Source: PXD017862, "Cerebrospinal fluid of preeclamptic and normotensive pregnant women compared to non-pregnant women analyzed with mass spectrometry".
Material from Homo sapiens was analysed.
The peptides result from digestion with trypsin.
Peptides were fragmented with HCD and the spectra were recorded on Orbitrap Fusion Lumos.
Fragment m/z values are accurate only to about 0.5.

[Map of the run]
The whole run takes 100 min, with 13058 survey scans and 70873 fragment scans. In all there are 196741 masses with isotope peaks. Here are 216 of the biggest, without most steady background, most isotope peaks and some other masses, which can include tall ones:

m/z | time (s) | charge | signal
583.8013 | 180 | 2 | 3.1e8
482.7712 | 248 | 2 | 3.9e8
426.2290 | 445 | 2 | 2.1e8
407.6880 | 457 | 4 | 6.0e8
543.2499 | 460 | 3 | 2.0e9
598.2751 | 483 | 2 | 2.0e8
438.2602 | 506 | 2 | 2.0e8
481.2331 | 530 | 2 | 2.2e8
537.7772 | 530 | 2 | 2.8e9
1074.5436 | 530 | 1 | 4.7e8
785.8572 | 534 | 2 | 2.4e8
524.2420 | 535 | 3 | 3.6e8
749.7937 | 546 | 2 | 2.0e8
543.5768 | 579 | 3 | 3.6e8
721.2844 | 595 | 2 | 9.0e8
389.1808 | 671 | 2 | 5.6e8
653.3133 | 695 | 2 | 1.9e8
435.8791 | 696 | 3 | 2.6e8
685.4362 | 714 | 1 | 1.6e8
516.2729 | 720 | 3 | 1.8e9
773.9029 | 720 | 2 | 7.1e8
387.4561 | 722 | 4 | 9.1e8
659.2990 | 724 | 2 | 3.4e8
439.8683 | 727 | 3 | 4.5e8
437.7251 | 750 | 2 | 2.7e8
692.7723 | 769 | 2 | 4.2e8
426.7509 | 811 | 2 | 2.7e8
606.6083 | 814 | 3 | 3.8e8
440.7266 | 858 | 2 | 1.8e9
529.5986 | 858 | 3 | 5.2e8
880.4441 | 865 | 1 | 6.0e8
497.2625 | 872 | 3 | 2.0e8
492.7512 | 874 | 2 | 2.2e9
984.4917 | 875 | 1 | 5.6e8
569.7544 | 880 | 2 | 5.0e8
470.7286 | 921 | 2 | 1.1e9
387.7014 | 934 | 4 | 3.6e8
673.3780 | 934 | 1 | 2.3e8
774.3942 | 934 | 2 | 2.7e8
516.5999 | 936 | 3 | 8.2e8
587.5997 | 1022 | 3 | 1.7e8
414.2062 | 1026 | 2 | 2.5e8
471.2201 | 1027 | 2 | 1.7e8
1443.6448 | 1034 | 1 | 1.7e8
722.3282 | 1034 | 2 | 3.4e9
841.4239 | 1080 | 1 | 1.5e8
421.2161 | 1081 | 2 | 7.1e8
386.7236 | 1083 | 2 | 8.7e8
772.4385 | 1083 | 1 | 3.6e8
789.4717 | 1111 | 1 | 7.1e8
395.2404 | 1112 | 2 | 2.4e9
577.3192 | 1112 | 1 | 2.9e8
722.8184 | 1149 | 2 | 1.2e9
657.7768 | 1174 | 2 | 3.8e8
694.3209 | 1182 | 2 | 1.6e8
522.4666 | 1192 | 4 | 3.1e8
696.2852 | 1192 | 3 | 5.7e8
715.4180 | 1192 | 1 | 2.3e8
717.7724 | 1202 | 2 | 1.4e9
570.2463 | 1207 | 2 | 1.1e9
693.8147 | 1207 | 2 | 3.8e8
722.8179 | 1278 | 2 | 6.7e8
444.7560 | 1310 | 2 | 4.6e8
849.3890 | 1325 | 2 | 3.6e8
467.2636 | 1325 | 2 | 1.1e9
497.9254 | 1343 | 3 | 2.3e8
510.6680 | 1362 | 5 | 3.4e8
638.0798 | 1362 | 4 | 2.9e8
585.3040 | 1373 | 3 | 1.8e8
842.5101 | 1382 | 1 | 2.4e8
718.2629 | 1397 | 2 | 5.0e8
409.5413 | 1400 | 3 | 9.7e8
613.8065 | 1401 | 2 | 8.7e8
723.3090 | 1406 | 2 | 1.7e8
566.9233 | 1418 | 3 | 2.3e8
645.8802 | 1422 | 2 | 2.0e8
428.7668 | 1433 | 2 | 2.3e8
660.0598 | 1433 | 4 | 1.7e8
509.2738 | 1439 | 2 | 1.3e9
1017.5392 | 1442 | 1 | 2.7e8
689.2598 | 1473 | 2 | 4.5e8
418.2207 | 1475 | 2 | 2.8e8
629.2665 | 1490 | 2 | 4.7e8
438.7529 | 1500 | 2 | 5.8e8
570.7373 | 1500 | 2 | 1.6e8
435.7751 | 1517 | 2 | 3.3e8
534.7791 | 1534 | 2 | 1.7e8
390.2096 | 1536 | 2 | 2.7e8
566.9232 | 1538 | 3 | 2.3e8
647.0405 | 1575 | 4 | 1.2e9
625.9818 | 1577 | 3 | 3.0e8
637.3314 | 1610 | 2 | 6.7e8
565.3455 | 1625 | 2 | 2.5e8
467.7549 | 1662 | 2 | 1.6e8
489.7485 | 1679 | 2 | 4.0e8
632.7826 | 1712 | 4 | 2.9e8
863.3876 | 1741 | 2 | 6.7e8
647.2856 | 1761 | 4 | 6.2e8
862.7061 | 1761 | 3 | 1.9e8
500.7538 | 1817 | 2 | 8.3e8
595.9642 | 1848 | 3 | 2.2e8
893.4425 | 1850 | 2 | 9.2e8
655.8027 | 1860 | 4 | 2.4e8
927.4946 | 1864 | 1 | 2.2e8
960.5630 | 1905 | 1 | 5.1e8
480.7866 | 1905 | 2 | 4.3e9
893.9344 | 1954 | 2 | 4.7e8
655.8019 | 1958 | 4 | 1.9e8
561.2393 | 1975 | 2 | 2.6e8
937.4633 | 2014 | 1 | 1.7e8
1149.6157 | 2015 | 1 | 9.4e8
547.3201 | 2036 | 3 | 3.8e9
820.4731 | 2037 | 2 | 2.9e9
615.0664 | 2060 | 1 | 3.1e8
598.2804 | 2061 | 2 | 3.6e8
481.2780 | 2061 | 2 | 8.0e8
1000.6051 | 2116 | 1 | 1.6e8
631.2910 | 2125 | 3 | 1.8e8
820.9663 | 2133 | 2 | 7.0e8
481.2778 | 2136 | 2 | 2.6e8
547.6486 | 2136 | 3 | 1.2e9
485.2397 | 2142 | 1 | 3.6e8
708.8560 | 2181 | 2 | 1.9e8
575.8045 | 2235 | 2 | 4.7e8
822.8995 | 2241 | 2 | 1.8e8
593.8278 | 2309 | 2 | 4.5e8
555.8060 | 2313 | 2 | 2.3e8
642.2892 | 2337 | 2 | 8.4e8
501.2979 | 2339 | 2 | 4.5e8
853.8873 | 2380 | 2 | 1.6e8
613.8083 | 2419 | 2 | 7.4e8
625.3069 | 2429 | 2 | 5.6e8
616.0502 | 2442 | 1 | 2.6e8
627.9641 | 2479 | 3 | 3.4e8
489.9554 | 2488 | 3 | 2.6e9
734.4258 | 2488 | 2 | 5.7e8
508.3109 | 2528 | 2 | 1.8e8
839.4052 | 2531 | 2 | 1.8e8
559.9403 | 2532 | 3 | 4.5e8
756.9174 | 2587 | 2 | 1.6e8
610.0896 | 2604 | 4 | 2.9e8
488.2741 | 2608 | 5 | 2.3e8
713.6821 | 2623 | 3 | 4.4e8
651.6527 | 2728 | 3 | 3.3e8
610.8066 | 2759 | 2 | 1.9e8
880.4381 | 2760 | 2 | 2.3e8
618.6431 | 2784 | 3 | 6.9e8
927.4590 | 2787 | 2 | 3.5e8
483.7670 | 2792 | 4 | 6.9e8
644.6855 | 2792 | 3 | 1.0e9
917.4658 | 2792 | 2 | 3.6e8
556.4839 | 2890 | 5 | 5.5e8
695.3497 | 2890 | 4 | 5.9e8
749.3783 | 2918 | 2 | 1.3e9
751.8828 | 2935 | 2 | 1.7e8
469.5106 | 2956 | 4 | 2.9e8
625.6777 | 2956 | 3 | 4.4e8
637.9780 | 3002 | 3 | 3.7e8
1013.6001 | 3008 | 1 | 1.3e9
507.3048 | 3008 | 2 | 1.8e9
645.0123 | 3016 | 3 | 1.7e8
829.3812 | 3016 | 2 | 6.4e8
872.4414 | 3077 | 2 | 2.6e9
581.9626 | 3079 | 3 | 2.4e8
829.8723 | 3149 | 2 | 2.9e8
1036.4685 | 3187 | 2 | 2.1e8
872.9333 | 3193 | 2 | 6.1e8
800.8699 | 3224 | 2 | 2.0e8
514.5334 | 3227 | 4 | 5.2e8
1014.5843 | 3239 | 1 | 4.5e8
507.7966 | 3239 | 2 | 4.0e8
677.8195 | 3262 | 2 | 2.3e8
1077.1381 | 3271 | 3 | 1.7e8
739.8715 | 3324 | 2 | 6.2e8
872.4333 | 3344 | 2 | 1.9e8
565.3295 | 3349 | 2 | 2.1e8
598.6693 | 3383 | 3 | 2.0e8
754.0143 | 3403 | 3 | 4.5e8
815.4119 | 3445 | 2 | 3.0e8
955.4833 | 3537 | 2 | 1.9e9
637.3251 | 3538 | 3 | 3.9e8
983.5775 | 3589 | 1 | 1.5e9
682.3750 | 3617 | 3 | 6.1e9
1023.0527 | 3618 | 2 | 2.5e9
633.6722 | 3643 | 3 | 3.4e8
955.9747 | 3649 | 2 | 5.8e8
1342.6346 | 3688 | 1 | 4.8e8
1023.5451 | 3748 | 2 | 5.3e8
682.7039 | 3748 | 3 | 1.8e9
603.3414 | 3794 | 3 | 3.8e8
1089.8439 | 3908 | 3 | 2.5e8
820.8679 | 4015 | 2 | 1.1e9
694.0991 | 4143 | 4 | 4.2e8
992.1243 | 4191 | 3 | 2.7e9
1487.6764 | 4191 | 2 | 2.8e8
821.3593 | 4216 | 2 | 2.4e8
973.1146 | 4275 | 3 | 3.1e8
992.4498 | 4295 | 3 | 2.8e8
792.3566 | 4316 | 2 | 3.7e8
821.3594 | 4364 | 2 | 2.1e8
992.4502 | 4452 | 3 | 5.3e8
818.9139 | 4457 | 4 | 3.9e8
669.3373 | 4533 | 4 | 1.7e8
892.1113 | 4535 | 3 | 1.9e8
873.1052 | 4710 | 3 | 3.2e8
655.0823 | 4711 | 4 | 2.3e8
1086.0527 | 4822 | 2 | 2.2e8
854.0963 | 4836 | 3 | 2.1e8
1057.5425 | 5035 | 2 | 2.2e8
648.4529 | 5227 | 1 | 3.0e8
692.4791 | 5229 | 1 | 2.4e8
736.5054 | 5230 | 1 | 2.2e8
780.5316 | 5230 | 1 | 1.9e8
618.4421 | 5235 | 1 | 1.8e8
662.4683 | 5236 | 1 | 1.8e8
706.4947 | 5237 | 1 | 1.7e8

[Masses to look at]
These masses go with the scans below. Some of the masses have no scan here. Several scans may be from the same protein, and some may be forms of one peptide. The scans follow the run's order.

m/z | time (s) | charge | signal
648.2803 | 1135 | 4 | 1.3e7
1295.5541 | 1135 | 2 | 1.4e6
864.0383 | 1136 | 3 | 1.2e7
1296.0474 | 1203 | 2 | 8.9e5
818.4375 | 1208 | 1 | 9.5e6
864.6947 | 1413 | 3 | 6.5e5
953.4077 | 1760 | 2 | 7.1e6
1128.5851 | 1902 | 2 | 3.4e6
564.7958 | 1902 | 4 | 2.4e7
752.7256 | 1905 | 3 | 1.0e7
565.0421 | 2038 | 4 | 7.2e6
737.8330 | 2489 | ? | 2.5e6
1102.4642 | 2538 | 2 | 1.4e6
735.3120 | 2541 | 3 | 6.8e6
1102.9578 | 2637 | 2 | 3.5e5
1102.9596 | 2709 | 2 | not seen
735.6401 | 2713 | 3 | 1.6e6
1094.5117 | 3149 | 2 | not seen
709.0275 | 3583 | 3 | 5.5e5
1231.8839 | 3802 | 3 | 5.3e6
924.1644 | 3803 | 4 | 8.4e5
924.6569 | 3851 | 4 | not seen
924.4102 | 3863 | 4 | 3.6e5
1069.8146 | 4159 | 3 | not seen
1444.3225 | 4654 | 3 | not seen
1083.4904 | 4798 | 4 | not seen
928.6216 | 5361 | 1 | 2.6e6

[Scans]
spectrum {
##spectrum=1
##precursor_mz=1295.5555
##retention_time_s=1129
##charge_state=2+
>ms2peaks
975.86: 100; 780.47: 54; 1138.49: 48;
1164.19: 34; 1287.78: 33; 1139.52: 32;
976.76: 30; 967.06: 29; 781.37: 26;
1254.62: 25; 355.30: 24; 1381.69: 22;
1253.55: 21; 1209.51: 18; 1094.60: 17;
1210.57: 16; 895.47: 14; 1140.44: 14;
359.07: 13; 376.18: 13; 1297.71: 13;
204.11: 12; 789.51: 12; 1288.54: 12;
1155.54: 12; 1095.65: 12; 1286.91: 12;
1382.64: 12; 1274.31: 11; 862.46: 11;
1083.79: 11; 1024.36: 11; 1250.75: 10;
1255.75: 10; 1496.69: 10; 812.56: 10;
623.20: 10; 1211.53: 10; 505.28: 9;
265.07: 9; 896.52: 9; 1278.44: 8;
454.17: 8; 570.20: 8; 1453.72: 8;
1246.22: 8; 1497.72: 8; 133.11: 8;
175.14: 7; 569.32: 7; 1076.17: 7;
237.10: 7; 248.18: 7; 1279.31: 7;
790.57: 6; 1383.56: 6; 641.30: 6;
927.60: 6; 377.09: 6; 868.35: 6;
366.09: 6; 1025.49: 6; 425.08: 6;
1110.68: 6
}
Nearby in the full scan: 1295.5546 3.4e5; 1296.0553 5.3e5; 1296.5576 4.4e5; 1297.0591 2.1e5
Peaks accounted for: {"y1": 175.14, "y3": 376.18, "y4": 505.28, "y6": 780.47, "y7": 895.47, "y8": 1024.36, "y9": 1138.49, "y10": 1253.55, "y11": 1381.69, "y12": 1496.69, "y14²⁺": 862.46, "y16²⁺": 975.86, "y18²⁺": 1083.79, "b2": 265.07, "b3": 425.08, "b5": 641.30, "b9": 1094.60, "b10": 1209.51, "y13-H2O²⁺": 789.51, "b2-NH3": 248.18, "b5-H2O": 623.20, "a2": 237.10, "precursor-H2O²⁺": 1286.91, "y6 isotope": 781.37, "y7 isotope": 896.52, "y8 isotope": 1025.49, "b9 isotope": 1095.65, "y9 isotope": 1139.52, "b10 isotope": 1210.57, "y11 isotope": 1382.64, "y12 isotope": 1497.72}
Ranked matches:
  TYC[+57.0215]SEPEKVDKDNEDFQESNR (confidence 0.99)
Protein: Ceruloplasmin (CP, P00450)

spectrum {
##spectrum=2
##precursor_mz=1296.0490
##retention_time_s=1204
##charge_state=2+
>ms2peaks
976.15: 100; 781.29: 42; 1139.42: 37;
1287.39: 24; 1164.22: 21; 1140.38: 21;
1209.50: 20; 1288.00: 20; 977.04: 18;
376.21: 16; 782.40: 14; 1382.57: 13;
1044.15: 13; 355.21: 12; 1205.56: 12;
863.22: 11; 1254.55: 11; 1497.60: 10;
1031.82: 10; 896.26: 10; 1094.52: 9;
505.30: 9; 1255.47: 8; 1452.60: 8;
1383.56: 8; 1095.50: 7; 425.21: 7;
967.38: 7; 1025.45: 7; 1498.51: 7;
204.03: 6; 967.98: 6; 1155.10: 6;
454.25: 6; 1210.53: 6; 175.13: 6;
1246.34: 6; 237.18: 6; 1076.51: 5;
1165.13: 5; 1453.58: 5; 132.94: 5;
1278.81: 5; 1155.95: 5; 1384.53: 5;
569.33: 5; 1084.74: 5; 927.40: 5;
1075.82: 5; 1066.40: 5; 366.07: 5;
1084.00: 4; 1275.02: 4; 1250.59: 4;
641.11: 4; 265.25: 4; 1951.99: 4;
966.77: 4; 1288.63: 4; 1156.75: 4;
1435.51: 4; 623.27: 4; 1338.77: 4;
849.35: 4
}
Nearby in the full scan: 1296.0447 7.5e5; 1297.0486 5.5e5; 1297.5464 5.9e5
Against scan 1, this peptide measures about 0.99 Da heavier. Shared peaks include that scan's b5, b9, b10, y1, y3, y4, y16²⁺ and y18²⁺.
Peaks accounted for: {"y1": 175.13, "y3": 376.21, "y4": 505.30, "y6": 781.29, "y7": 896.26, "y8": 1025.45, "y9": 1139.42, "y10": 1254.55, "y11": 1382.57, "y12": 1497.60, "y14²⁺": 863.22, "y15²⁺": 927.40, "y16²⁺": 976.15, "y18²⁺": 1084.00, "y19²⁺": 1164.22, "b2": 265.25, "b3": 425.21, "b5": 641.11, "b9": 1094.52, "b10": 1209.50, "b12": 1452.60, "b17²⁺": 1044.15, "y19-H2O²⁺": 1155.10, "b5-H2O": 623.27, "b7-H2O": 849.35, "b9-H2O": 1076.51, "b12-NH3": 1435.51, "a2": 237.18, "a8": 967.38, "a9": 1066.40, "precursor-NH3²⁺": 1288.00, "y6 isotope": 782.40, "b9 isotope": 1095.50, "y9 isotope": 1140.38, "b10 isotope": 1210.53, "y10 isotope": 1255.47, "y11 isotope": 1383.56, "b12 isotope": 1453.58, "y12 isotope": 1498.51}
Ranked matches:
  TYC[+57.0215]SEPEKVDKDNEDFQ[+0.9840]ESNR (confidence 0.98)
Protein: Ceruloplasmin (CP, P00450)

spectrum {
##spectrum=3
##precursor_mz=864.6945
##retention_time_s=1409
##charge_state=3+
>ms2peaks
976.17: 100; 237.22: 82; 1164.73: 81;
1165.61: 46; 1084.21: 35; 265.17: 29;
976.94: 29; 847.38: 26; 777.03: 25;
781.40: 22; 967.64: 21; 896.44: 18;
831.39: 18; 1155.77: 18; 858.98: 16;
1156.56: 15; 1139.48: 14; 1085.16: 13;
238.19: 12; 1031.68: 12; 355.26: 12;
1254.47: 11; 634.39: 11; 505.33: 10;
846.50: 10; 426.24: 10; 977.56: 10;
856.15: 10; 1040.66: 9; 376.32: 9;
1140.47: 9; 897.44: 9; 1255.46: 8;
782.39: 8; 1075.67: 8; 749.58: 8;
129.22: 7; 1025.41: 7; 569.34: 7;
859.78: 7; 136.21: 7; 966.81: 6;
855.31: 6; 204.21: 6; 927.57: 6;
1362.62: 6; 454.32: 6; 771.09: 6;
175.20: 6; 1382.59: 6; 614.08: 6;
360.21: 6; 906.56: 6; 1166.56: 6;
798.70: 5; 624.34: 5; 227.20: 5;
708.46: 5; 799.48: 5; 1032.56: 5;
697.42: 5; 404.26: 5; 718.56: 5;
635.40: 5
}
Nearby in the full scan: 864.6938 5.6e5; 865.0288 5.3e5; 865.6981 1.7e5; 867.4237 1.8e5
Peaks accounted for: {"y1": 175.20, "y3": 376.32, "y4": 505.33, "y5": 634.39, "y6": 781.40, "y7": 896.44, "y8": 1025.41, "y9": 1140.47, "y16²⁺": 976.17, "y18²⁺": 1084.21, "y19²⁺": 1164.73, "y19³⁺": 777.03, "y20³⁺": 831.39, "b2": 265.17, "b15²⁺": 906.56, "y16-H2O²⁺": 967.64, "y18-H2O²⁺": 1075.67, "y19-H2O²⁺": 1155.77, "a2": 237.22, "precursor-H2O³⁺": 858.98, "imm. Y": 136.21, "y5 isotope": 635.40, "y6 isotope": 782.39, "y7 isotope": 897.44}
Ranked matches:
  TYC[+57.0215]SEPEKVDKDN[+0.9840]EDFQ[+0.9840]ESNR (confidence 0.40)
Protein: Ceruloplasmin (CP, P00450), if the peptide is right

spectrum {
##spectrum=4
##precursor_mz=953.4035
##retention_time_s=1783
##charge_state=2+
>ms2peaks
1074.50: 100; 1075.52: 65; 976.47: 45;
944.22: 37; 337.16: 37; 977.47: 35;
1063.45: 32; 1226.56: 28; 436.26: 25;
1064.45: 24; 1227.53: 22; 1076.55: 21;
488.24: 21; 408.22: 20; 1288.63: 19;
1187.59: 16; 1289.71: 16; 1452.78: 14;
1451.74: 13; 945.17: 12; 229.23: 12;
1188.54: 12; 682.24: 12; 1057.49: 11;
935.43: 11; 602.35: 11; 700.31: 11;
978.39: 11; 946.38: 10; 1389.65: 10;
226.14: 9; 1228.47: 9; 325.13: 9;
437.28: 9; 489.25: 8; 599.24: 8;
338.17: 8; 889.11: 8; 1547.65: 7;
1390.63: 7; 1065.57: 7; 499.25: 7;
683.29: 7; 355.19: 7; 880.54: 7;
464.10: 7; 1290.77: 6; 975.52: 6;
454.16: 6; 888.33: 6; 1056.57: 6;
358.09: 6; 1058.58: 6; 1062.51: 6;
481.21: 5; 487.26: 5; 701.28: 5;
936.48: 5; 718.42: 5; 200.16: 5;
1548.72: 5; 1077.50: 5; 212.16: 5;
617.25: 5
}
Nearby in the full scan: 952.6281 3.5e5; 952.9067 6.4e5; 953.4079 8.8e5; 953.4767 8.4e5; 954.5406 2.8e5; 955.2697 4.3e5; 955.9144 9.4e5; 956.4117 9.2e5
Peaks accounted for: {"y4": 488.24, "y5": 602.35, "y8": 976.47, "y9": 1063.45, "y10": 1226.56, "y11": 1389.65, "y13": 1547.65, "b2": 229.23, "b3": 358.09, "b2-NH3": 212.16, "b5-NH3": 499.25, "precursor-H2O²⁺": 944.22, "y4 isotope": 489.25, "y8 isotope": 977.47, "y9 isotope": 1064.45, "y10 isotope": 1227.53, "y11 isotope": 1390.63, "y13 isotope": 1548.72}
Ranked matches:
  NNEGTYYSPNYNPQ[+0.9840]SR with an M+1 precursor (confidence 0.40)
  NNEGTYYSPN[+0.9840]YNPQ[+0.9840]SR (confidence 0.30)
  NNEGTYYSPN[+0.9840]YNPQSR with an M+1 precursor (confidence 0.05)
  NNEGTYYSPN[+0.9840]YN[+0.9840]PQSR (confidence 0.05)
Protein: Ceruloplasmin (CP, P00450), if the peptide is right

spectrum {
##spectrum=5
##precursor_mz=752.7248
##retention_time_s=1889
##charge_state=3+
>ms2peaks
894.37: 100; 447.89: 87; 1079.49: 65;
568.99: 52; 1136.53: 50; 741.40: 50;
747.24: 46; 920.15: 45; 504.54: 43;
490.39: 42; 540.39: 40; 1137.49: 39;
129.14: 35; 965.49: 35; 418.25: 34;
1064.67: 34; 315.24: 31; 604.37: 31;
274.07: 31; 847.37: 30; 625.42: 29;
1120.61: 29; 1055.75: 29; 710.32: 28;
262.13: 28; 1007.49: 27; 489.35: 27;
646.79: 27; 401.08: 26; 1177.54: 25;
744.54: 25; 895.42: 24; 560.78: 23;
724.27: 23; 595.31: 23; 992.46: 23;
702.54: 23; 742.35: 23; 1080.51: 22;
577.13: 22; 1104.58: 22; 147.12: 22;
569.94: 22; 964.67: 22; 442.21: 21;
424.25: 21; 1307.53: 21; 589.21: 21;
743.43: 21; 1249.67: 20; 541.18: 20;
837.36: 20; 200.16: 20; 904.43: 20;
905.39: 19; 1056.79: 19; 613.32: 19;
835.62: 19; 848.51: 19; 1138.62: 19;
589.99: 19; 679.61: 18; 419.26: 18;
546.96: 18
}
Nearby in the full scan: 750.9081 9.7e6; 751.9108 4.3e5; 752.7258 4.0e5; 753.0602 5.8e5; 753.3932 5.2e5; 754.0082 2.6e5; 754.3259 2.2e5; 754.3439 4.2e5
Peaks accounted for: {"y1": 147.12, "y2": 262.13, "y4": 418.25, "y6": 604.37, "y7": 741.40, "y10": 1079.49, "y10²⁺": 540.39, "y11": 1136.53, "y11²⁺": 568.99, "y12": 1249.67, "y12²⁺": 625.42, "y16²⁺": 835.62, "y18²⁺": 964.67, "y20²⁺": 1064.67, "b2": 200.16, "b6": 724.27, "b7": 837.36, "b8": 894.37, "b8²⁺": 447.89, "b9": 1007.49, "b9²⁺": 504.54, "b10": 1120.61, "b10²⁺": 560.78, "b11": 1177.54, "b11²⁺": 589.21, "b17²⁺": 920.15, "b18³⁺": 646.79, "y1-H2O": 129.14, "y9-NH3": 965.49, "y14²⁺ or y20³⁺": 710.32, "b20²⁺ or y20-H2O²⁺": 1055.75, "y7 isotope": 742.35, "b8 isotope": 895.42, "y10 isotope": 1080.51, "y11 isotope": 1137.49}
Ranked matches:
  KAEEEHLGILGPQLHADVGDK (confidence 0.99)
Protein: Ceruloplasmin (CP, P00450)

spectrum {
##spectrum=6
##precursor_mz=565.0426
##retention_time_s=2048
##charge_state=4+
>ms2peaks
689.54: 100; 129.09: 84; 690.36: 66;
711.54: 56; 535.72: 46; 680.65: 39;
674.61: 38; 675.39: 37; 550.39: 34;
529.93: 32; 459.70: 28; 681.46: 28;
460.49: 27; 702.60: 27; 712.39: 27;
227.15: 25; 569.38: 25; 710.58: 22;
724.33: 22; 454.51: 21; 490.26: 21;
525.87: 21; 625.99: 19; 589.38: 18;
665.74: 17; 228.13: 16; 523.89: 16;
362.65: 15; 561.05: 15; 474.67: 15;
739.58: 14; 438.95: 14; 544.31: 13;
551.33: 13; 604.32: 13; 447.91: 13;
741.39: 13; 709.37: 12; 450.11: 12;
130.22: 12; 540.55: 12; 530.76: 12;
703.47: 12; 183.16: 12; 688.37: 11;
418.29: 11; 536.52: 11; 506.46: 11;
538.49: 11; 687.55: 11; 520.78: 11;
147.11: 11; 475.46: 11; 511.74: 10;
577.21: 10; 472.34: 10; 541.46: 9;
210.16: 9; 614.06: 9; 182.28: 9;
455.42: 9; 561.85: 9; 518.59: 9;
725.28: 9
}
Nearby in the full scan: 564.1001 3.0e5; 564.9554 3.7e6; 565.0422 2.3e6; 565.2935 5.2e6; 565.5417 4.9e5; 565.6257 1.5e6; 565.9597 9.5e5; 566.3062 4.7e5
Compared with scan 5, this peptide measures about 0.99 Da heavier. The peaks in common include scan 5's b6, b8²⁺, b11²⁺, y1, y4, y6 and y7.
Peaks accounted for: {"y1": 147.11, "y4": 418.29, "y6": 604.32, "y7": 741.39, "y12²⁺": 625.99, "b6": 724.33, "b8²⁺": 447.91, "b11²⁺": 589.38, "y1-H2O": 129.09, "b2-NH3": 183.16, "y11²⁺ or b5-H2O": 569.38, "b6 isotope": 725.28}
Ranked matches:
  KAEEEHLGILGPQ[+0.9840]LHADVGDK (confidence 0.95)
Protein: Ceruloplasmin (CP, P00450)

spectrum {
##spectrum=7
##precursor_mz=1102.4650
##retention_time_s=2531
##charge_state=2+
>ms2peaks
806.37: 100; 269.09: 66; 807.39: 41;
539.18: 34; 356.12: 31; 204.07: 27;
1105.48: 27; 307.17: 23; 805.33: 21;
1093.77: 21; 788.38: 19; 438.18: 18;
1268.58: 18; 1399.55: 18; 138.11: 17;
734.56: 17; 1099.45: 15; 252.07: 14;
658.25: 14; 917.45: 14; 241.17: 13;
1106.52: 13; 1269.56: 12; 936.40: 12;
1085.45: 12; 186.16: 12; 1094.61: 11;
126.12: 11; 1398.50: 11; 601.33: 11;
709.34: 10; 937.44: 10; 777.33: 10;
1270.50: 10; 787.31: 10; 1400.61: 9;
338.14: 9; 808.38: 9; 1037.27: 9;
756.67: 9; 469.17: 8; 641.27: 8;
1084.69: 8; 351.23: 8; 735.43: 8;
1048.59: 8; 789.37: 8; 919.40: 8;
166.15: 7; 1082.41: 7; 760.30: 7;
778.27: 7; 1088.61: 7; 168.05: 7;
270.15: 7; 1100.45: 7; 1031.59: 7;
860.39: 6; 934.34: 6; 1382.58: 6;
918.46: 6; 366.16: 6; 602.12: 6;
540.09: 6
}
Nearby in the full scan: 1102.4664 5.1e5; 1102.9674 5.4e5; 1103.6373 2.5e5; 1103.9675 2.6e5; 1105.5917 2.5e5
Peaks accounted for: {"y2": 307.17, "y3": 438.18, "y4": 539.18, "y6": 709.34, "y7": 806.37, "y8": 934.34, "y9": 1048.59, "y10": 1105.48, "y11": 1268.58, "y12": 1399.55, "y18²⁺": 1037.27, "b2": 269.09, "b3": 356.12, "b5": 601.33, "b6": 658.25, "b7": 805.33, "b8": 936.40, "b9": 1099.45, "b11": 1270.50, "b12": 1398.50, "y8-NH3": 917.45, "y9-NH3": 1031.59, "y10-NH3": 1088.61, "y12-NH3": 1382.58, "b2-NH3": 252.07, "b3-H2O": 338.14, "b4-H2O": 469.17, "b6-NH3": 641.27, "b7-H2O": 787.31, "b8-NH3": 919.40, "b9-NH3": 1082.41, "a2": 241.17, "a7": 777.33, "y7-H2O or b7-NH3": 788.38, "precursor-H2O²⁺": 1093.77, "y4 isotope": 540.09, "y7 isotope": 807.39, "b9 isotope": 1100.45, "y10 isotope": 1106.52, "y11 isotope": 1269.56, "y12 isotope": 1400.61}
Ranked matches:
  MHSMNGFMYGNQPGLTMC[+57.0215]K (confidence 0.99)
Protein: Ceruloplasmin (CP, P00450)

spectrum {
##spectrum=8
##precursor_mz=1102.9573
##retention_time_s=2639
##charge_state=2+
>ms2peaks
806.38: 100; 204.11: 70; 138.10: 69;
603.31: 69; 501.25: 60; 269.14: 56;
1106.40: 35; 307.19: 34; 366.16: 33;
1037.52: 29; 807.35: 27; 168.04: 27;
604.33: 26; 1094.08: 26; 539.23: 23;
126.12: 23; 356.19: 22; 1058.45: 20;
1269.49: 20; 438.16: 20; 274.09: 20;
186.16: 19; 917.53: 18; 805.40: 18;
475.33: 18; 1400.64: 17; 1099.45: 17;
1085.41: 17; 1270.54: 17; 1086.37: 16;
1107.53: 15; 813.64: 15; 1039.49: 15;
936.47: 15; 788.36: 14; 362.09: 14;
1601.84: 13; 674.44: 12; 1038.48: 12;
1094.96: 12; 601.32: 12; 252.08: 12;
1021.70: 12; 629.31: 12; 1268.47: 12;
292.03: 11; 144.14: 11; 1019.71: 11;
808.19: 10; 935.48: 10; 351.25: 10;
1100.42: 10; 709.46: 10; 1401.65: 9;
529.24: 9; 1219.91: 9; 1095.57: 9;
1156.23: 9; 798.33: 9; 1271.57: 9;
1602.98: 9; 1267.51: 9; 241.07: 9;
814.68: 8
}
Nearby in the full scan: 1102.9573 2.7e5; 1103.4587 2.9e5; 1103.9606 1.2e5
Compared with scan 7, this peptide measures about 0.98 Da heavier. Shared peaks include that scan's b8, b9, y2, y3, y4, y6, y7 and y18²⁺.
Peaks accounted for: {"y2": 307.19, "y3": 438.16, "y4": 539.23, "y6": 709.46, "y7": 806.38, "y8": 935.48, "y10": 1106.40, "y11": 1269.49, "y12": 1400.64, "y18²⁺": 1037.52, "b2": 269.14, "b3": 356.19, "b5": 601.32, "b7": 805.40, "b8": 936.47, "b9": 1099.45, "b2-NH3": 252.08, "a2": 241.07, "b7-NH3 or y7-H2O": 788.36, "precursor-H2O²⁺": 1094.08, "y7 isotope": 807.35, "b9 isotope": 1100.42, "y10 isotope": 1107.53, "y12 isotope": 1401.65}
Ranked matches:
  MHSMNGFMYGNQ[+0.9840]PGLTMC[+57.0215]K (confidence 0.75)
  MHSMNGFMYGN[+0.9840]QPGLTMC[+57.0215]K (confidence 0.20)
The peaks do not settle the modification site.
Protein: Ceruloplasmin (CP, P00450)

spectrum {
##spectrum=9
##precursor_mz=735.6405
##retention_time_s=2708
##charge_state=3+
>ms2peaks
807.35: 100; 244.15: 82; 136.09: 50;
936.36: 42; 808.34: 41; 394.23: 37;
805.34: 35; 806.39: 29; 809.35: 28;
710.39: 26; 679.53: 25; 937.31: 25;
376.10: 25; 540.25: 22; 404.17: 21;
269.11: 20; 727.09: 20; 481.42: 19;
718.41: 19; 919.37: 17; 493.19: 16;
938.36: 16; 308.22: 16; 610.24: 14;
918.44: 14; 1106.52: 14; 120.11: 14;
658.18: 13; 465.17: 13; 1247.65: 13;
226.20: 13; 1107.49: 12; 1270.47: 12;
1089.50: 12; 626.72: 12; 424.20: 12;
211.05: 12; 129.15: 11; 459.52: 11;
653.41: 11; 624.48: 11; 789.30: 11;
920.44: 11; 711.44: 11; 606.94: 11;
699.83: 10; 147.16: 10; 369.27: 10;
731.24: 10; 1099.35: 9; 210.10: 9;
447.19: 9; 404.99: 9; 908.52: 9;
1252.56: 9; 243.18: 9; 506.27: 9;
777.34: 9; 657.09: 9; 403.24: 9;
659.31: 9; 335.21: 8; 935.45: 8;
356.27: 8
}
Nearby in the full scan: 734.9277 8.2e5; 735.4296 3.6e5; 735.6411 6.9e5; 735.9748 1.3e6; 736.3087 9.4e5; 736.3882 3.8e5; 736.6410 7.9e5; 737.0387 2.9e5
Peaks accounted for: nothing assigned
Ranked matches: no peptide assigned

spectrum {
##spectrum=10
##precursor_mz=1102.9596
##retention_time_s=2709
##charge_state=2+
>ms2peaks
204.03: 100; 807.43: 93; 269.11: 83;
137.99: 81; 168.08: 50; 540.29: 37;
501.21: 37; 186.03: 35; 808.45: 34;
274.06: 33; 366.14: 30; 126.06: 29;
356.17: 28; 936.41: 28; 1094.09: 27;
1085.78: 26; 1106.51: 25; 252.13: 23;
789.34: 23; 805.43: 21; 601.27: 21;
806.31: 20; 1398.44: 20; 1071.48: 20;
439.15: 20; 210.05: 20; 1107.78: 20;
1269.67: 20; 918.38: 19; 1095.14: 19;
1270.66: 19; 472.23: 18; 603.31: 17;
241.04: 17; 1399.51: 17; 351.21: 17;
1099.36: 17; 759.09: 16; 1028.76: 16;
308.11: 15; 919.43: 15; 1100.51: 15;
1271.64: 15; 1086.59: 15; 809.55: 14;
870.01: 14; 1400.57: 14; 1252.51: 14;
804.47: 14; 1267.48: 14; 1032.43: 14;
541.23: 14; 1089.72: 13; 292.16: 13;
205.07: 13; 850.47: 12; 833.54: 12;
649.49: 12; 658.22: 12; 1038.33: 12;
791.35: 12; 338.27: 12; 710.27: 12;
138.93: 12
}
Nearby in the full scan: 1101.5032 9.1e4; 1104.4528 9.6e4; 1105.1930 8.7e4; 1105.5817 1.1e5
Peaks accounted for: nothing assigned
Ranked matches: not identified

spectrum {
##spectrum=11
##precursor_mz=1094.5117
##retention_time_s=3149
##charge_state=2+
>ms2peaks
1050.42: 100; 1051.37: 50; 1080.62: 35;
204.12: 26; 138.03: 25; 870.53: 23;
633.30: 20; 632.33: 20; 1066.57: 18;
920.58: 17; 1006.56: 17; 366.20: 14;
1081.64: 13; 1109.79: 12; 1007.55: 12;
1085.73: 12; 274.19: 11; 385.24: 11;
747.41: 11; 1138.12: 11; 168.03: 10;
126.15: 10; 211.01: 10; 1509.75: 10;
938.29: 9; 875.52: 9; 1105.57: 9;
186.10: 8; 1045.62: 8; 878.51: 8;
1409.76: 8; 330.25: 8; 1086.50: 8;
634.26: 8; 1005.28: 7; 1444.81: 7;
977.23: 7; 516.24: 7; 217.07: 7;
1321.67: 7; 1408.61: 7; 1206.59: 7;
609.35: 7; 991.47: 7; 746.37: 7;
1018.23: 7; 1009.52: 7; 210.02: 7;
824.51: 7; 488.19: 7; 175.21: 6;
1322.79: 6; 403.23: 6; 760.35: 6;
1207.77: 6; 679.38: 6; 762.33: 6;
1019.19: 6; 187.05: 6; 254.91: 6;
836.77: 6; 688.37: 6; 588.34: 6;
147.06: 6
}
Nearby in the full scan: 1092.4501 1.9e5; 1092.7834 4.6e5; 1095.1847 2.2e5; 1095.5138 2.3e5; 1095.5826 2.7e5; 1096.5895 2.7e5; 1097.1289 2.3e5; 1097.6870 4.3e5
Peaks accounted for: {"y1": 147.06, "y5": 632.33, "y6": 746.37, "y7": 875.52, "y8": 1006.56, "y9": 1105.57, "y10": 1206.59, "y11": 1321.67, "y12": 1408.61, "y13": 1509.75, "b3": 274.19, "b4": 403.23, "b5": 516.24, "b6": 679.38, "b4-H2O": 385.24, "b7-H2O": 762.33, "a5": 488.19, "precursor-H2O²⁺": 1085.73, "y8 isotope": 1007.55, "y10 isotope": 1207.77, "y11 isotope": 1322.79}
Ranked matches:
  GESELYTSDTVMQ[+0.9840]NPQFIK (confidence 0.40)
  GESELYTSDTVMQNPQ[+0.9840]FIK (confidence 0.35)
  GESELYTSDTVMQN[+0.9840]PQFIK (confidence 0.20)
The peaks do not settle the modification site.
Protein: Semaphorin-7A (SEMA7A, O75326)

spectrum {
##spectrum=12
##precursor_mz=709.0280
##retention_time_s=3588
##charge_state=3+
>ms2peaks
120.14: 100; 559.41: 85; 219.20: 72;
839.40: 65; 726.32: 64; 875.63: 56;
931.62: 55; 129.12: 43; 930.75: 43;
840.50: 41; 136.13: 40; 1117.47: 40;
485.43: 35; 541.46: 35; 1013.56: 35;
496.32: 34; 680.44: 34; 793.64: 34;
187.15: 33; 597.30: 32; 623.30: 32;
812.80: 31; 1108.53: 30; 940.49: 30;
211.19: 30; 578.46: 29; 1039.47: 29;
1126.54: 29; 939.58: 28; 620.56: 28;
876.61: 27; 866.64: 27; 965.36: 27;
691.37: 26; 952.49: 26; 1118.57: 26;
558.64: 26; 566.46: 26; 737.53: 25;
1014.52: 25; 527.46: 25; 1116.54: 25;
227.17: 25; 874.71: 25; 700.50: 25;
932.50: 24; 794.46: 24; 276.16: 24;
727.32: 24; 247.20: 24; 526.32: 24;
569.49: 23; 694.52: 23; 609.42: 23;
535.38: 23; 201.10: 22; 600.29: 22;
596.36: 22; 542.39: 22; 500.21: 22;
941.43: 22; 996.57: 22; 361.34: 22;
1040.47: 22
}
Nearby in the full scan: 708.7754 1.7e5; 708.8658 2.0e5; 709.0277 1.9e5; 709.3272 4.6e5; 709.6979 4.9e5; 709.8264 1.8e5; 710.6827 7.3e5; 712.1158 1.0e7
Peaks accounted for: {"y7": 875.63, "y18²⁺": 1013.56, "b15²⁺": 812.80, "b17²⁺": 940.49, "y1-H2O": 129.12, "b17-H2O²⁺": 931.62, "b11²⁺ or y5-H2O": 597.30, "imm. Y": 136.13}
Ranked matches:
  VC[+57.0215]ILLDTSGSM[+15.9949]GPYLQQVK (confidence 0.90)
Protein: von Willebrand factor A domain-containing protein 3A (VWA3A, A6NCI4)

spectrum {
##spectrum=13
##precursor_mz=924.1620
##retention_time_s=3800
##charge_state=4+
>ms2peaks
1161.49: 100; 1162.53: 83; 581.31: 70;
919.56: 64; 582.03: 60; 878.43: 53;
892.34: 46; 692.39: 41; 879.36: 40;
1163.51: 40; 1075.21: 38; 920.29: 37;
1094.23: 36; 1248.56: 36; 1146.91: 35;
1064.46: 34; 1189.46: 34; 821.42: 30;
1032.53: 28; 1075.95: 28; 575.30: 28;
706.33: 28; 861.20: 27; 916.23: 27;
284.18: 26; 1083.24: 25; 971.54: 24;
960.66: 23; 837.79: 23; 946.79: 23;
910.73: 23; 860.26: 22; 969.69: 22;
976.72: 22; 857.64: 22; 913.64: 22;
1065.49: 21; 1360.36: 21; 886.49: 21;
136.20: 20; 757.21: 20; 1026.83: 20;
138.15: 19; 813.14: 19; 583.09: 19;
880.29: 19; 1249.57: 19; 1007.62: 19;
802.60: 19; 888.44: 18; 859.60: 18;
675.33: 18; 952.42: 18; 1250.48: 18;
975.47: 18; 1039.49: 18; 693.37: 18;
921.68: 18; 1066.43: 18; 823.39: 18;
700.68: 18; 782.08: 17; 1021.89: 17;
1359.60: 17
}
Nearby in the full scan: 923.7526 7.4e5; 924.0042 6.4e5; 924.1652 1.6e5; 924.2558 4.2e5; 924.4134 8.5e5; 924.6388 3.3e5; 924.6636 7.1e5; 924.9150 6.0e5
Peaks accounted for: {"y6": 706.33, "y7": 821.42, "y8": 878.43, "y10": 1064.46, "y11": 1161.49, "y11²⁺": 581.31, "y12": 1248.56, "y18²⁺": 960.66, "y24²⁺": 1360.36, "b6": 692.39, "b9": 975.47, "y13-NH3": 1359.60, "y16-H2O²⁺": 859.60, "b3-H2O": 284.18, "b6-NH3": 675.33, "imm. Y": 136.20, "b6 isotope": 693.37, "y10 isotope": 1065.49, "y11 isotope": 1162.53}
Ranked matches:
  ADDKVYPGEQYTYMLLATEEQSPGEGDGNC[+57.0215]VTR (confidence 0.90)
Protein: Ceruloplasmin (CP, P00450)

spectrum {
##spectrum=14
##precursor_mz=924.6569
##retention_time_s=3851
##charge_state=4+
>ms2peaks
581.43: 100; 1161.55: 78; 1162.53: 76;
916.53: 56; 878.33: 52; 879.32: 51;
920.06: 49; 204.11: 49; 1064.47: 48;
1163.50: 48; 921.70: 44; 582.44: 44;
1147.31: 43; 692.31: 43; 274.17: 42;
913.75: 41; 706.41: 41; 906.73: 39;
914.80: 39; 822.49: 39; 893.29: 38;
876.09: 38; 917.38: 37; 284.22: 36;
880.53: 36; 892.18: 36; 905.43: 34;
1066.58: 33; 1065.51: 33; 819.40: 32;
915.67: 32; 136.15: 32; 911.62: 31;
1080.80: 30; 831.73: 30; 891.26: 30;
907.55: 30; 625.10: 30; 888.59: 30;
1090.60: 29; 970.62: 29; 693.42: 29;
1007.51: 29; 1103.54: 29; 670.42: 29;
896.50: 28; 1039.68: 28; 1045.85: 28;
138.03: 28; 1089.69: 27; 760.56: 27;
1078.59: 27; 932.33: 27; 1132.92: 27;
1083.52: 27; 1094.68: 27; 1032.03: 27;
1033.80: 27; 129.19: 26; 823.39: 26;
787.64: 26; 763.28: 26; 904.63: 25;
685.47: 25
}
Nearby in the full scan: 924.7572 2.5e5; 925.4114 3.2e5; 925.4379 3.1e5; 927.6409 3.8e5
Against scan 13, the neutral mass is about 1.98 Da heavier. Shared peaks include scan 13's b6, y6, y8, y10, y11 and y11²⁺.
Peaks accounted for: {"y6": 706.41, "y8": 878.33, "y9": 1007.51, "y10": 1064.47, "y11": 1161.55, "y11²⁺": 581.43, "y17²⁺": 904.63, "b6": 692.31, "b15²⁺": 888.59, "a3": 274.17, "imm. Y": 136.15, "y10 isotope": 1065.51}
Ranked matches:
  ADDKVYPGEQ[+0.9840]YTYMLLATEEQ[+0.9840]SPGEGDGNC[+57.0215]VTR (confidence 0.55)
  ADDKVYPGEQYTYMLLATEEQ[+0.9840]SPGEGDGNC[+57.0215]VTR with an M+1 precursor (confidence 0.25)
Protein: Ceruloplasmin (CP, P00450), if the peptide is right

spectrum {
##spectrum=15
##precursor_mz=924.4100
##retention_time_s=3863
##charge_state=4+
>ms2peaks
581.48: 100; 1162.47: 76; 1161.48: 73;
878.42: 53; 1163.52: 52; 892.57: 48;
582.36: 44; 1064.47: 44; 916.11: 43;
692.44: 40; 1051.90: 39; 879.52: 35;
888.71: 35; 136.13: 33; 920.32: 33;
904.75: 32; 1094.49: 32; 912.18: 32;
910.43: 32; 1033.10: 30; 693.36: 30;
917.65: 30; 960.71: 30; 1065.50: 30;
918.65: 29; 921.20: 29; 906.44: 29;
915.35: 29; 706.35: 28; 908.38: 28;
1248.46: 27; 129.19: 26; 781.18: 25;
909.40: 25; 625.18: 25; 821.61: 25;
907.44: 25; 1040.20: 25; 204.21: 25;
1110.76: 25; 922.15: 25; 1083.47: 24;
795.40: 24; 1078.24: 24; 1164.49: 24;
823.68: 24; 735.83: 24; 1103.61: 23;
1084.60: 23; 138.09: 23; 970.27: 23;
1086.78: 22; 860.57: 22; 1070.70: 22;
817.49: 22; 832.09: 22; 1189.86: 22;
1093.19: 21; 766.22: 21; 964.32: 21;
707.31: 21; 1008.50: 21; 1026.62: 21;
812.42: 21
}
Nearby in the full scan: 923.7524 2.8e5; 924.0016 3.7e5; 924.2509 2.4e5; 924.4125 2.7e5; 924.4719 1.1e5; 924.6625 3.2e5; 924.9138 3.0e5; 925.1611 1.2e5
Peaks accounted for: {"y6": 706.35, "y7": 821.61, "y8": 878.42, "y10": 1064.47, "y11": 1161.48, "y11²⁺": 581.48, "y12": 1248.46, "y17²⁺": 904.75, "y20²⁺": 1083.47, "b6": 692.44, "b10": 1103.61, "b13²⁺": 766.22, "y19-H2O²⁺": 1008.50, "precursor-H2O⁴⁺": 920.32, "imm. Y": 136.13, "y8 isotope": 879.52, "y10 isotope": 1065.50}
Ranked matches:
  ADDKVYPGEQYTYMLLATEEQ[+0.9840]SPGEGDGNC[+57.0215]VTR (confidence 0.35)
  ADDKVYPGEQ[+0.9840]YTYMLLATEEQSPGEGDGNC[+57.0215]VTR (confidence 0.20)
  ADDKVYPGEQYTYMLLATEEQSPGEGDGNC[+57.0215]VTR with an M+1 precursor (confidence 0.10)
Protein: Ceruloplasmin (CP, P00450), if the peptide is right

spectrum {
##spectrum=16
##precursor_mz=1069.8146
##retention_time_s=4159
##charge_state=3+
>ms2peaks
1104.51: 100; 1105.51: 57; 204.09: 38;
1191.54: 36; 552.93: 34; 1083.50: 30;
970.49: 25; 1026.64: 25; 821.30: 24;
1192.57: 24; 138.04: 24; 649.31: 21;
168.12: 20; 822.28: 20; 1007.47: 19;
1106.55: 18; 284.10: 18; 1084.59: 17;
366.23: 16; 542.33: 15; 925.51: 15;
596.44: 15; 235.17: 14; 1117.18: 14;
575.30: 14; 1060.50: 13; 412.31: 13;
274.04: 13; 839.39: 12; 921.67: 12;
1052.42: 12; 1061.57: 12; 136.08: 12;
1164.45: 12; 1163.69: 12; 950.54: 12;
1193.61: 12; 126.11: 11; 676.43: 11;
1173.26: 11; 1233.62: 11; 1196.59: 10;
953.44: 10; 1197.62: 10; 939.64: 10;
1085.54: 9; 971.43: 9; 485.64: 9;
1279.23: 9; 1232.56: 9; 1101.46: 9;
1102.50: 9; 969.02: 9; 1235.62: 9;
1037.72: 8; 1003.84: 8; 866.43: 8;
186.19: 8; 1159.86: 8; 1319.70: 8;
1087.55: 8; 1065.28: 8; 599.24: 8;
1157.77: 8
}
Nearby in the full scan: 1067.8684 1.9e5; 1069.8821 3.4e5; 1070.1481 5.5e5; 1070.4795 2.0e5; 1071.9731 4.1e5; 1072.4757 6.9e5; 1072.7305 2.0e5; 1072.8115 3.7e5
Peaks accounted for: {"y6": 649.31, "y8": 821.30, "y9": 950.54, "y10": 1007.47, "y11": 1104.51, "y11²⁺": 552.93, "y12": 1191.54, "y12²⁺": 596.44, "y13": 1319.70, "b9": 1101.46, "b10": 1232.56, "b18²⁺": 1052.42, "y5-NH3": 575.30, "b9-H2O": 1083.50, "a2": 235.17, "imm. Y": 136.08, "b9-H2O isotope": 1084.59, "y11 isotope": 1105.51, "y12 isotope": 1192.57}
Ranked matches:
  VYPGEQYTYMLLATEEQSPGEGDGNCVTR (confidence 0.90)
Protein: Ceruloplasmin (CP, P00450)

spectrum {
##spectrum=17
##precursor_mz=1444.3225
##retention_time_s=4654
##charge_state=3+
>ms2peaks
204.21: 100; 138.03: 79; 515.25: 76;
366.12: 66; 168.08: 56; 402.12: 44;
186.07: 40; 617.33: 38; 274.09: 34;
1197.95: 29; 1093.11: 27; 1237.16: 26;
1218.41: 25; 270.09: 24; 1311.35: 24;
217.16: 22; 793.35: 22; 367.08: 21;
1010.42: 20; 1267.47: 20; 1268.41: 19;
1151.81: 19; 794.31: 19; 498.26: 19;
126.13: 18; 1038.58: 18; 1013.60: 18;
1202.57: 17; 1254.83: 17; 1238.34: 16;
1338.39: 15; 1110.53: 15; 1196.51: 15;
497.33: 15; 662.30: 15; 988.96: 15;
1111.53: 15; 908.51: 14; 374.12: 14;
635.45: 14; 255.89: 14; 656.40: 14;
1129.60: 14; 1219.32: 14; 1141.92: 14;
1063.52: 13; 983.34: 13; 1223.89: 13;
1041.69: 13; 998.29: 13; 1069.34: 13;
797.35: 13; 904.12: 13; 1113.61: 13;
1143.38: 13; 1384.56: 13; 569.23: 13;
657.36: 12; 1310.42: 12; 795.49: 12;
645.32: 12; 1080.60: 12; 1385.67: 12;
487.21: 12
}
Peaks accounted for: {"y3²⁺": 168.08, "y6": 656.40, "y7": 793.35, "y8": 908.51, "y10": 1110.53, "y34³⁺": 1310.42, "b2": 217.16, "b4": 402.12, "b5": 515.25, "b6": 662.30, "b3-H2O": 270.09, "b5-H2O": 497.33, "b5-NH3": 498.26, "a5": 487.21, "y4-H2O or a4": 374.12, "b6-NH3 or b12²⁺": 645.32}
Ranked matches:
  DTANLFPQTSLTLHMWPDTEGTFN[+0.9840]VEC[+57.0215]LTTDHYTGGMK with an M+1 precursor (confidence 0.65)
  DTANLFPQ[+0.9840]TSLTLHMWPDTEGTFNVEC[+57.0215]LTTDHYTGGMK with an M+1 precursor (confidence 0.25)
Protein: Ceruloplasmin (CP, P00450)

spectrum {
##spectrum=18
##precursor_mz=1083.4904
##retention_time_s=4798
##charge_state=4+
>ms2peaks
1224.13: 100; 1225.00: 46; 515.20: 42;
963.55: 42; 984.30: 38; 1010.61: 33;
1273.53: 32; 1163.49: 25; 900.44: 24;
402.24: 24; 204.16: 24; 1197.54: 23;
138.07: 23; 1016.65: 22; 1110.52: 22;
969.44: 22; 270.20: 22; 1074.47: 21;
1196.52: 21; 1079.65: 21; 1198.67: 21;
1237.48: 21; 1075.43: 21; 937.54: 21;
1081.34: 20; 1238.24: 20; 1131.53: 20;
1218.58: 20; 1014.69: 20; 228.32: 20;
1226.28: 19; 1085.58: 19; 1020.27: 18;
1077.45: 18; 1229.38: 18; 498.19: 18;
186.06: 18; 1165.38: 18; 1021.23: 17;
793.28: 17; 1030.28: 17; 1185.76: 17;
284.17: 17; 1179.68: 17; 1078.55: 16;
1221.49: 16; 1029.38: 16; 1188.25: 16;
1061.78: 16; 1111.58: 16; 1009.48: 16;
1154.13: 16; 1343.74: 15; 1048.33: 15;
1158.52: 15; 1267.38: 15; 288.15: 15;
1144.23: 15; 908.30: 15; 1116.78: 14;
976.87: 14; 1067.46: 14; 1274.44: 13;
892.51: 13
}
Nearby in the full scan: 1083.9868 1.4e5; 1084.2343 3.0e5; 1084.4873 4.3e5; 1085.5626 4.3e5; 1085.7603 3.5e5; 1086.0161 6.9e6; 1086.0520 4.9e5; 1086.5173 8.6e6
Peaks accounted for: {"y7": 793.28, "y8": 908.30, "y9": 1009.48, "y10": 1110.52, "y16²⁺": 937.54, "y18²⁺": 1016.65, "y19²⁺": 1081.34, "y20²⁺": 1131.53, "y22²⁺": 1237.48, "y26³⁺": 1014.69, "y27³⁺": 1048.33, "b3": 288.15, "b4": 402.24, "b5": 515.20, "b19²⁺": 1085.58, "b22²⁺": 1229.38, "b3-H2O": 270.20, "b5-NH3": 498.19, "y10 isotope": 1111.58}
Ranked matches:
  DTANLFPQTSLTLHMWPDTEGTFN[+0.9840]VEC[+57.0215]LTTDHYTGGMK with an M+1 precursor (confidence 0.85)
Protein: Ceruloplasmin (CP, P00450)

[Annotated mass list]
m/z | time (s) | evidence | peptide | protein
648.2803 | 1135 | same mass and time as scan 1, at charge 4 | TYC[+57.0215]SEPEKVDKDNEDFQESNR | CP
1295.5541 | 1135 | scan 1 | TYC[+57.0215]SEPEKVDKDNEDFQESNR | CP
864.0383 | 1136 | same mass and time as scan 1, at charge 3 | TYC[+57.0215]SEPEKVDKDNEDFQESNR | CP
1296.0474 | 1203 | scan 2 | TYC[+57.0215]SEPEKVDKDNEDFQ[+0.9840]ESNR | CP
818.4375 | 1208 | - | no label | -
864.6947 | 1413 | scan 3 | TYC[+57.0215]SEPEKVDKDN[+0.9840]EDFQ[+0.9840]ESNR (only a guess) | CP, if the peptide is right
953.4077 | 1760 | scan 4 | NNEGTYYSPNYNPQ[+0.9840]SR with an M+1 precursor (only a guess) | CP, if the peptide is right
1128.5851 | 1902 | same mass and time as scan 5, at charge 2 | KAEEEHLGILGPQLHADVGDK | CP
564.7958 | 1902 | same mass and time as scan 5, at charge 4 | KAEEEHLGILGPQLHADVGDK | CP
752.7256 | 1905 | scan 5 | KAEEEHLGILGPQLHADVGDK | CP
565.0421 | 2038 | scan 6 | KAEEEHLGILGPQ[+0.9840]LHADVGDK | CP
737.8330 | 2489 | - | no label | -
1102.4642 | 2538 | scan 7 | MHSMNGFMYGNQPGLTMC[+57.0215]K | CP
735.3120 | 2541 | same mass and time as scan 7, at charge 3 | MHSMNGFMYGNQPGLTMC[+57.0215]K | CP
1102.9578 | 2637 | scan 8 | MHSMNGFMYGNQ[+0.9840]PGLTMC[+57.0215]K (site uncertain) | CP
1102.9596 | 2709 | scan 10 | no label | -
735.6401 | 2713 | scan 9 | no label | -
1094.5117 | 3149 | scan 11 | GESELYTSDTVMQ[+0.9840]NPQFIK (site uncertain) | SEMA7A
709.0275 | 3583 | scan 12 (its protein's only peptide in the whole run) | VC[+57.0215]ILLDTSGSM[+15.9949]GPYLQQVK | VWA3A (rests on one peptide)
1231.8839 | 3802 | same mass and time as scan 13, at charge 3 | ADDKVYPGEQYTYMLLATEEQSPGEGDGNC[+57.0215]VTR | CP
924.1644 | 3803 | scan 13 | ADDKVYPGEQYTYMLLATEEQSPGEGDGNC[+57.0215]VTR | CP
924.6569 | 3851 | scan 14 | ADDKVYPGEQ[+0.9840]YTYMLLATEEQ[+0.9840]SPGEGDGNC[+57.0215]VTR (uncertain) | CP, if the peptide is right
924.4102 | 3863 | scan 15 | ADDKVYPGEQYTYMLLATEEQ[+0.9840]SPGEGDGNC[+57.0215]VTR (only a guess) | CP, if the peptide is right
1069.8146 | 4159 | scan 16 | VYPGEQYTYMLLATEEQSPGEGDGNCVTR | CP
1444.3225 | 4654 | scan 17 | DTANLFPQTSLTLHMWPDTEGTFN[+0.9840]VEC[+57.0215]LTTDHYTGGMK with an M+1 precursor (uncertain) | CP
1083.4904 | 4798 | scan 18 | DTANLFPQTSLTLHMWPDTEGTFN[+0.9840]VEC[+57.0215]LTTDHYTGGMK with an M+1 precursor | CP
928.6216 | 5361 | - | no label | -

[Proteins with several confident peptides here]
- Scans 1, 2, 5, 6, 7, 8, 13, 16, 17 and 18: 6 peptides of Ceruloplasmin (CP, P00450). These scans cover residues 145-177, 238-258, 620-638, 673-710 and 799-819 of its 1065 residues. Scans 3, 4, 14 and 15 may belong here too.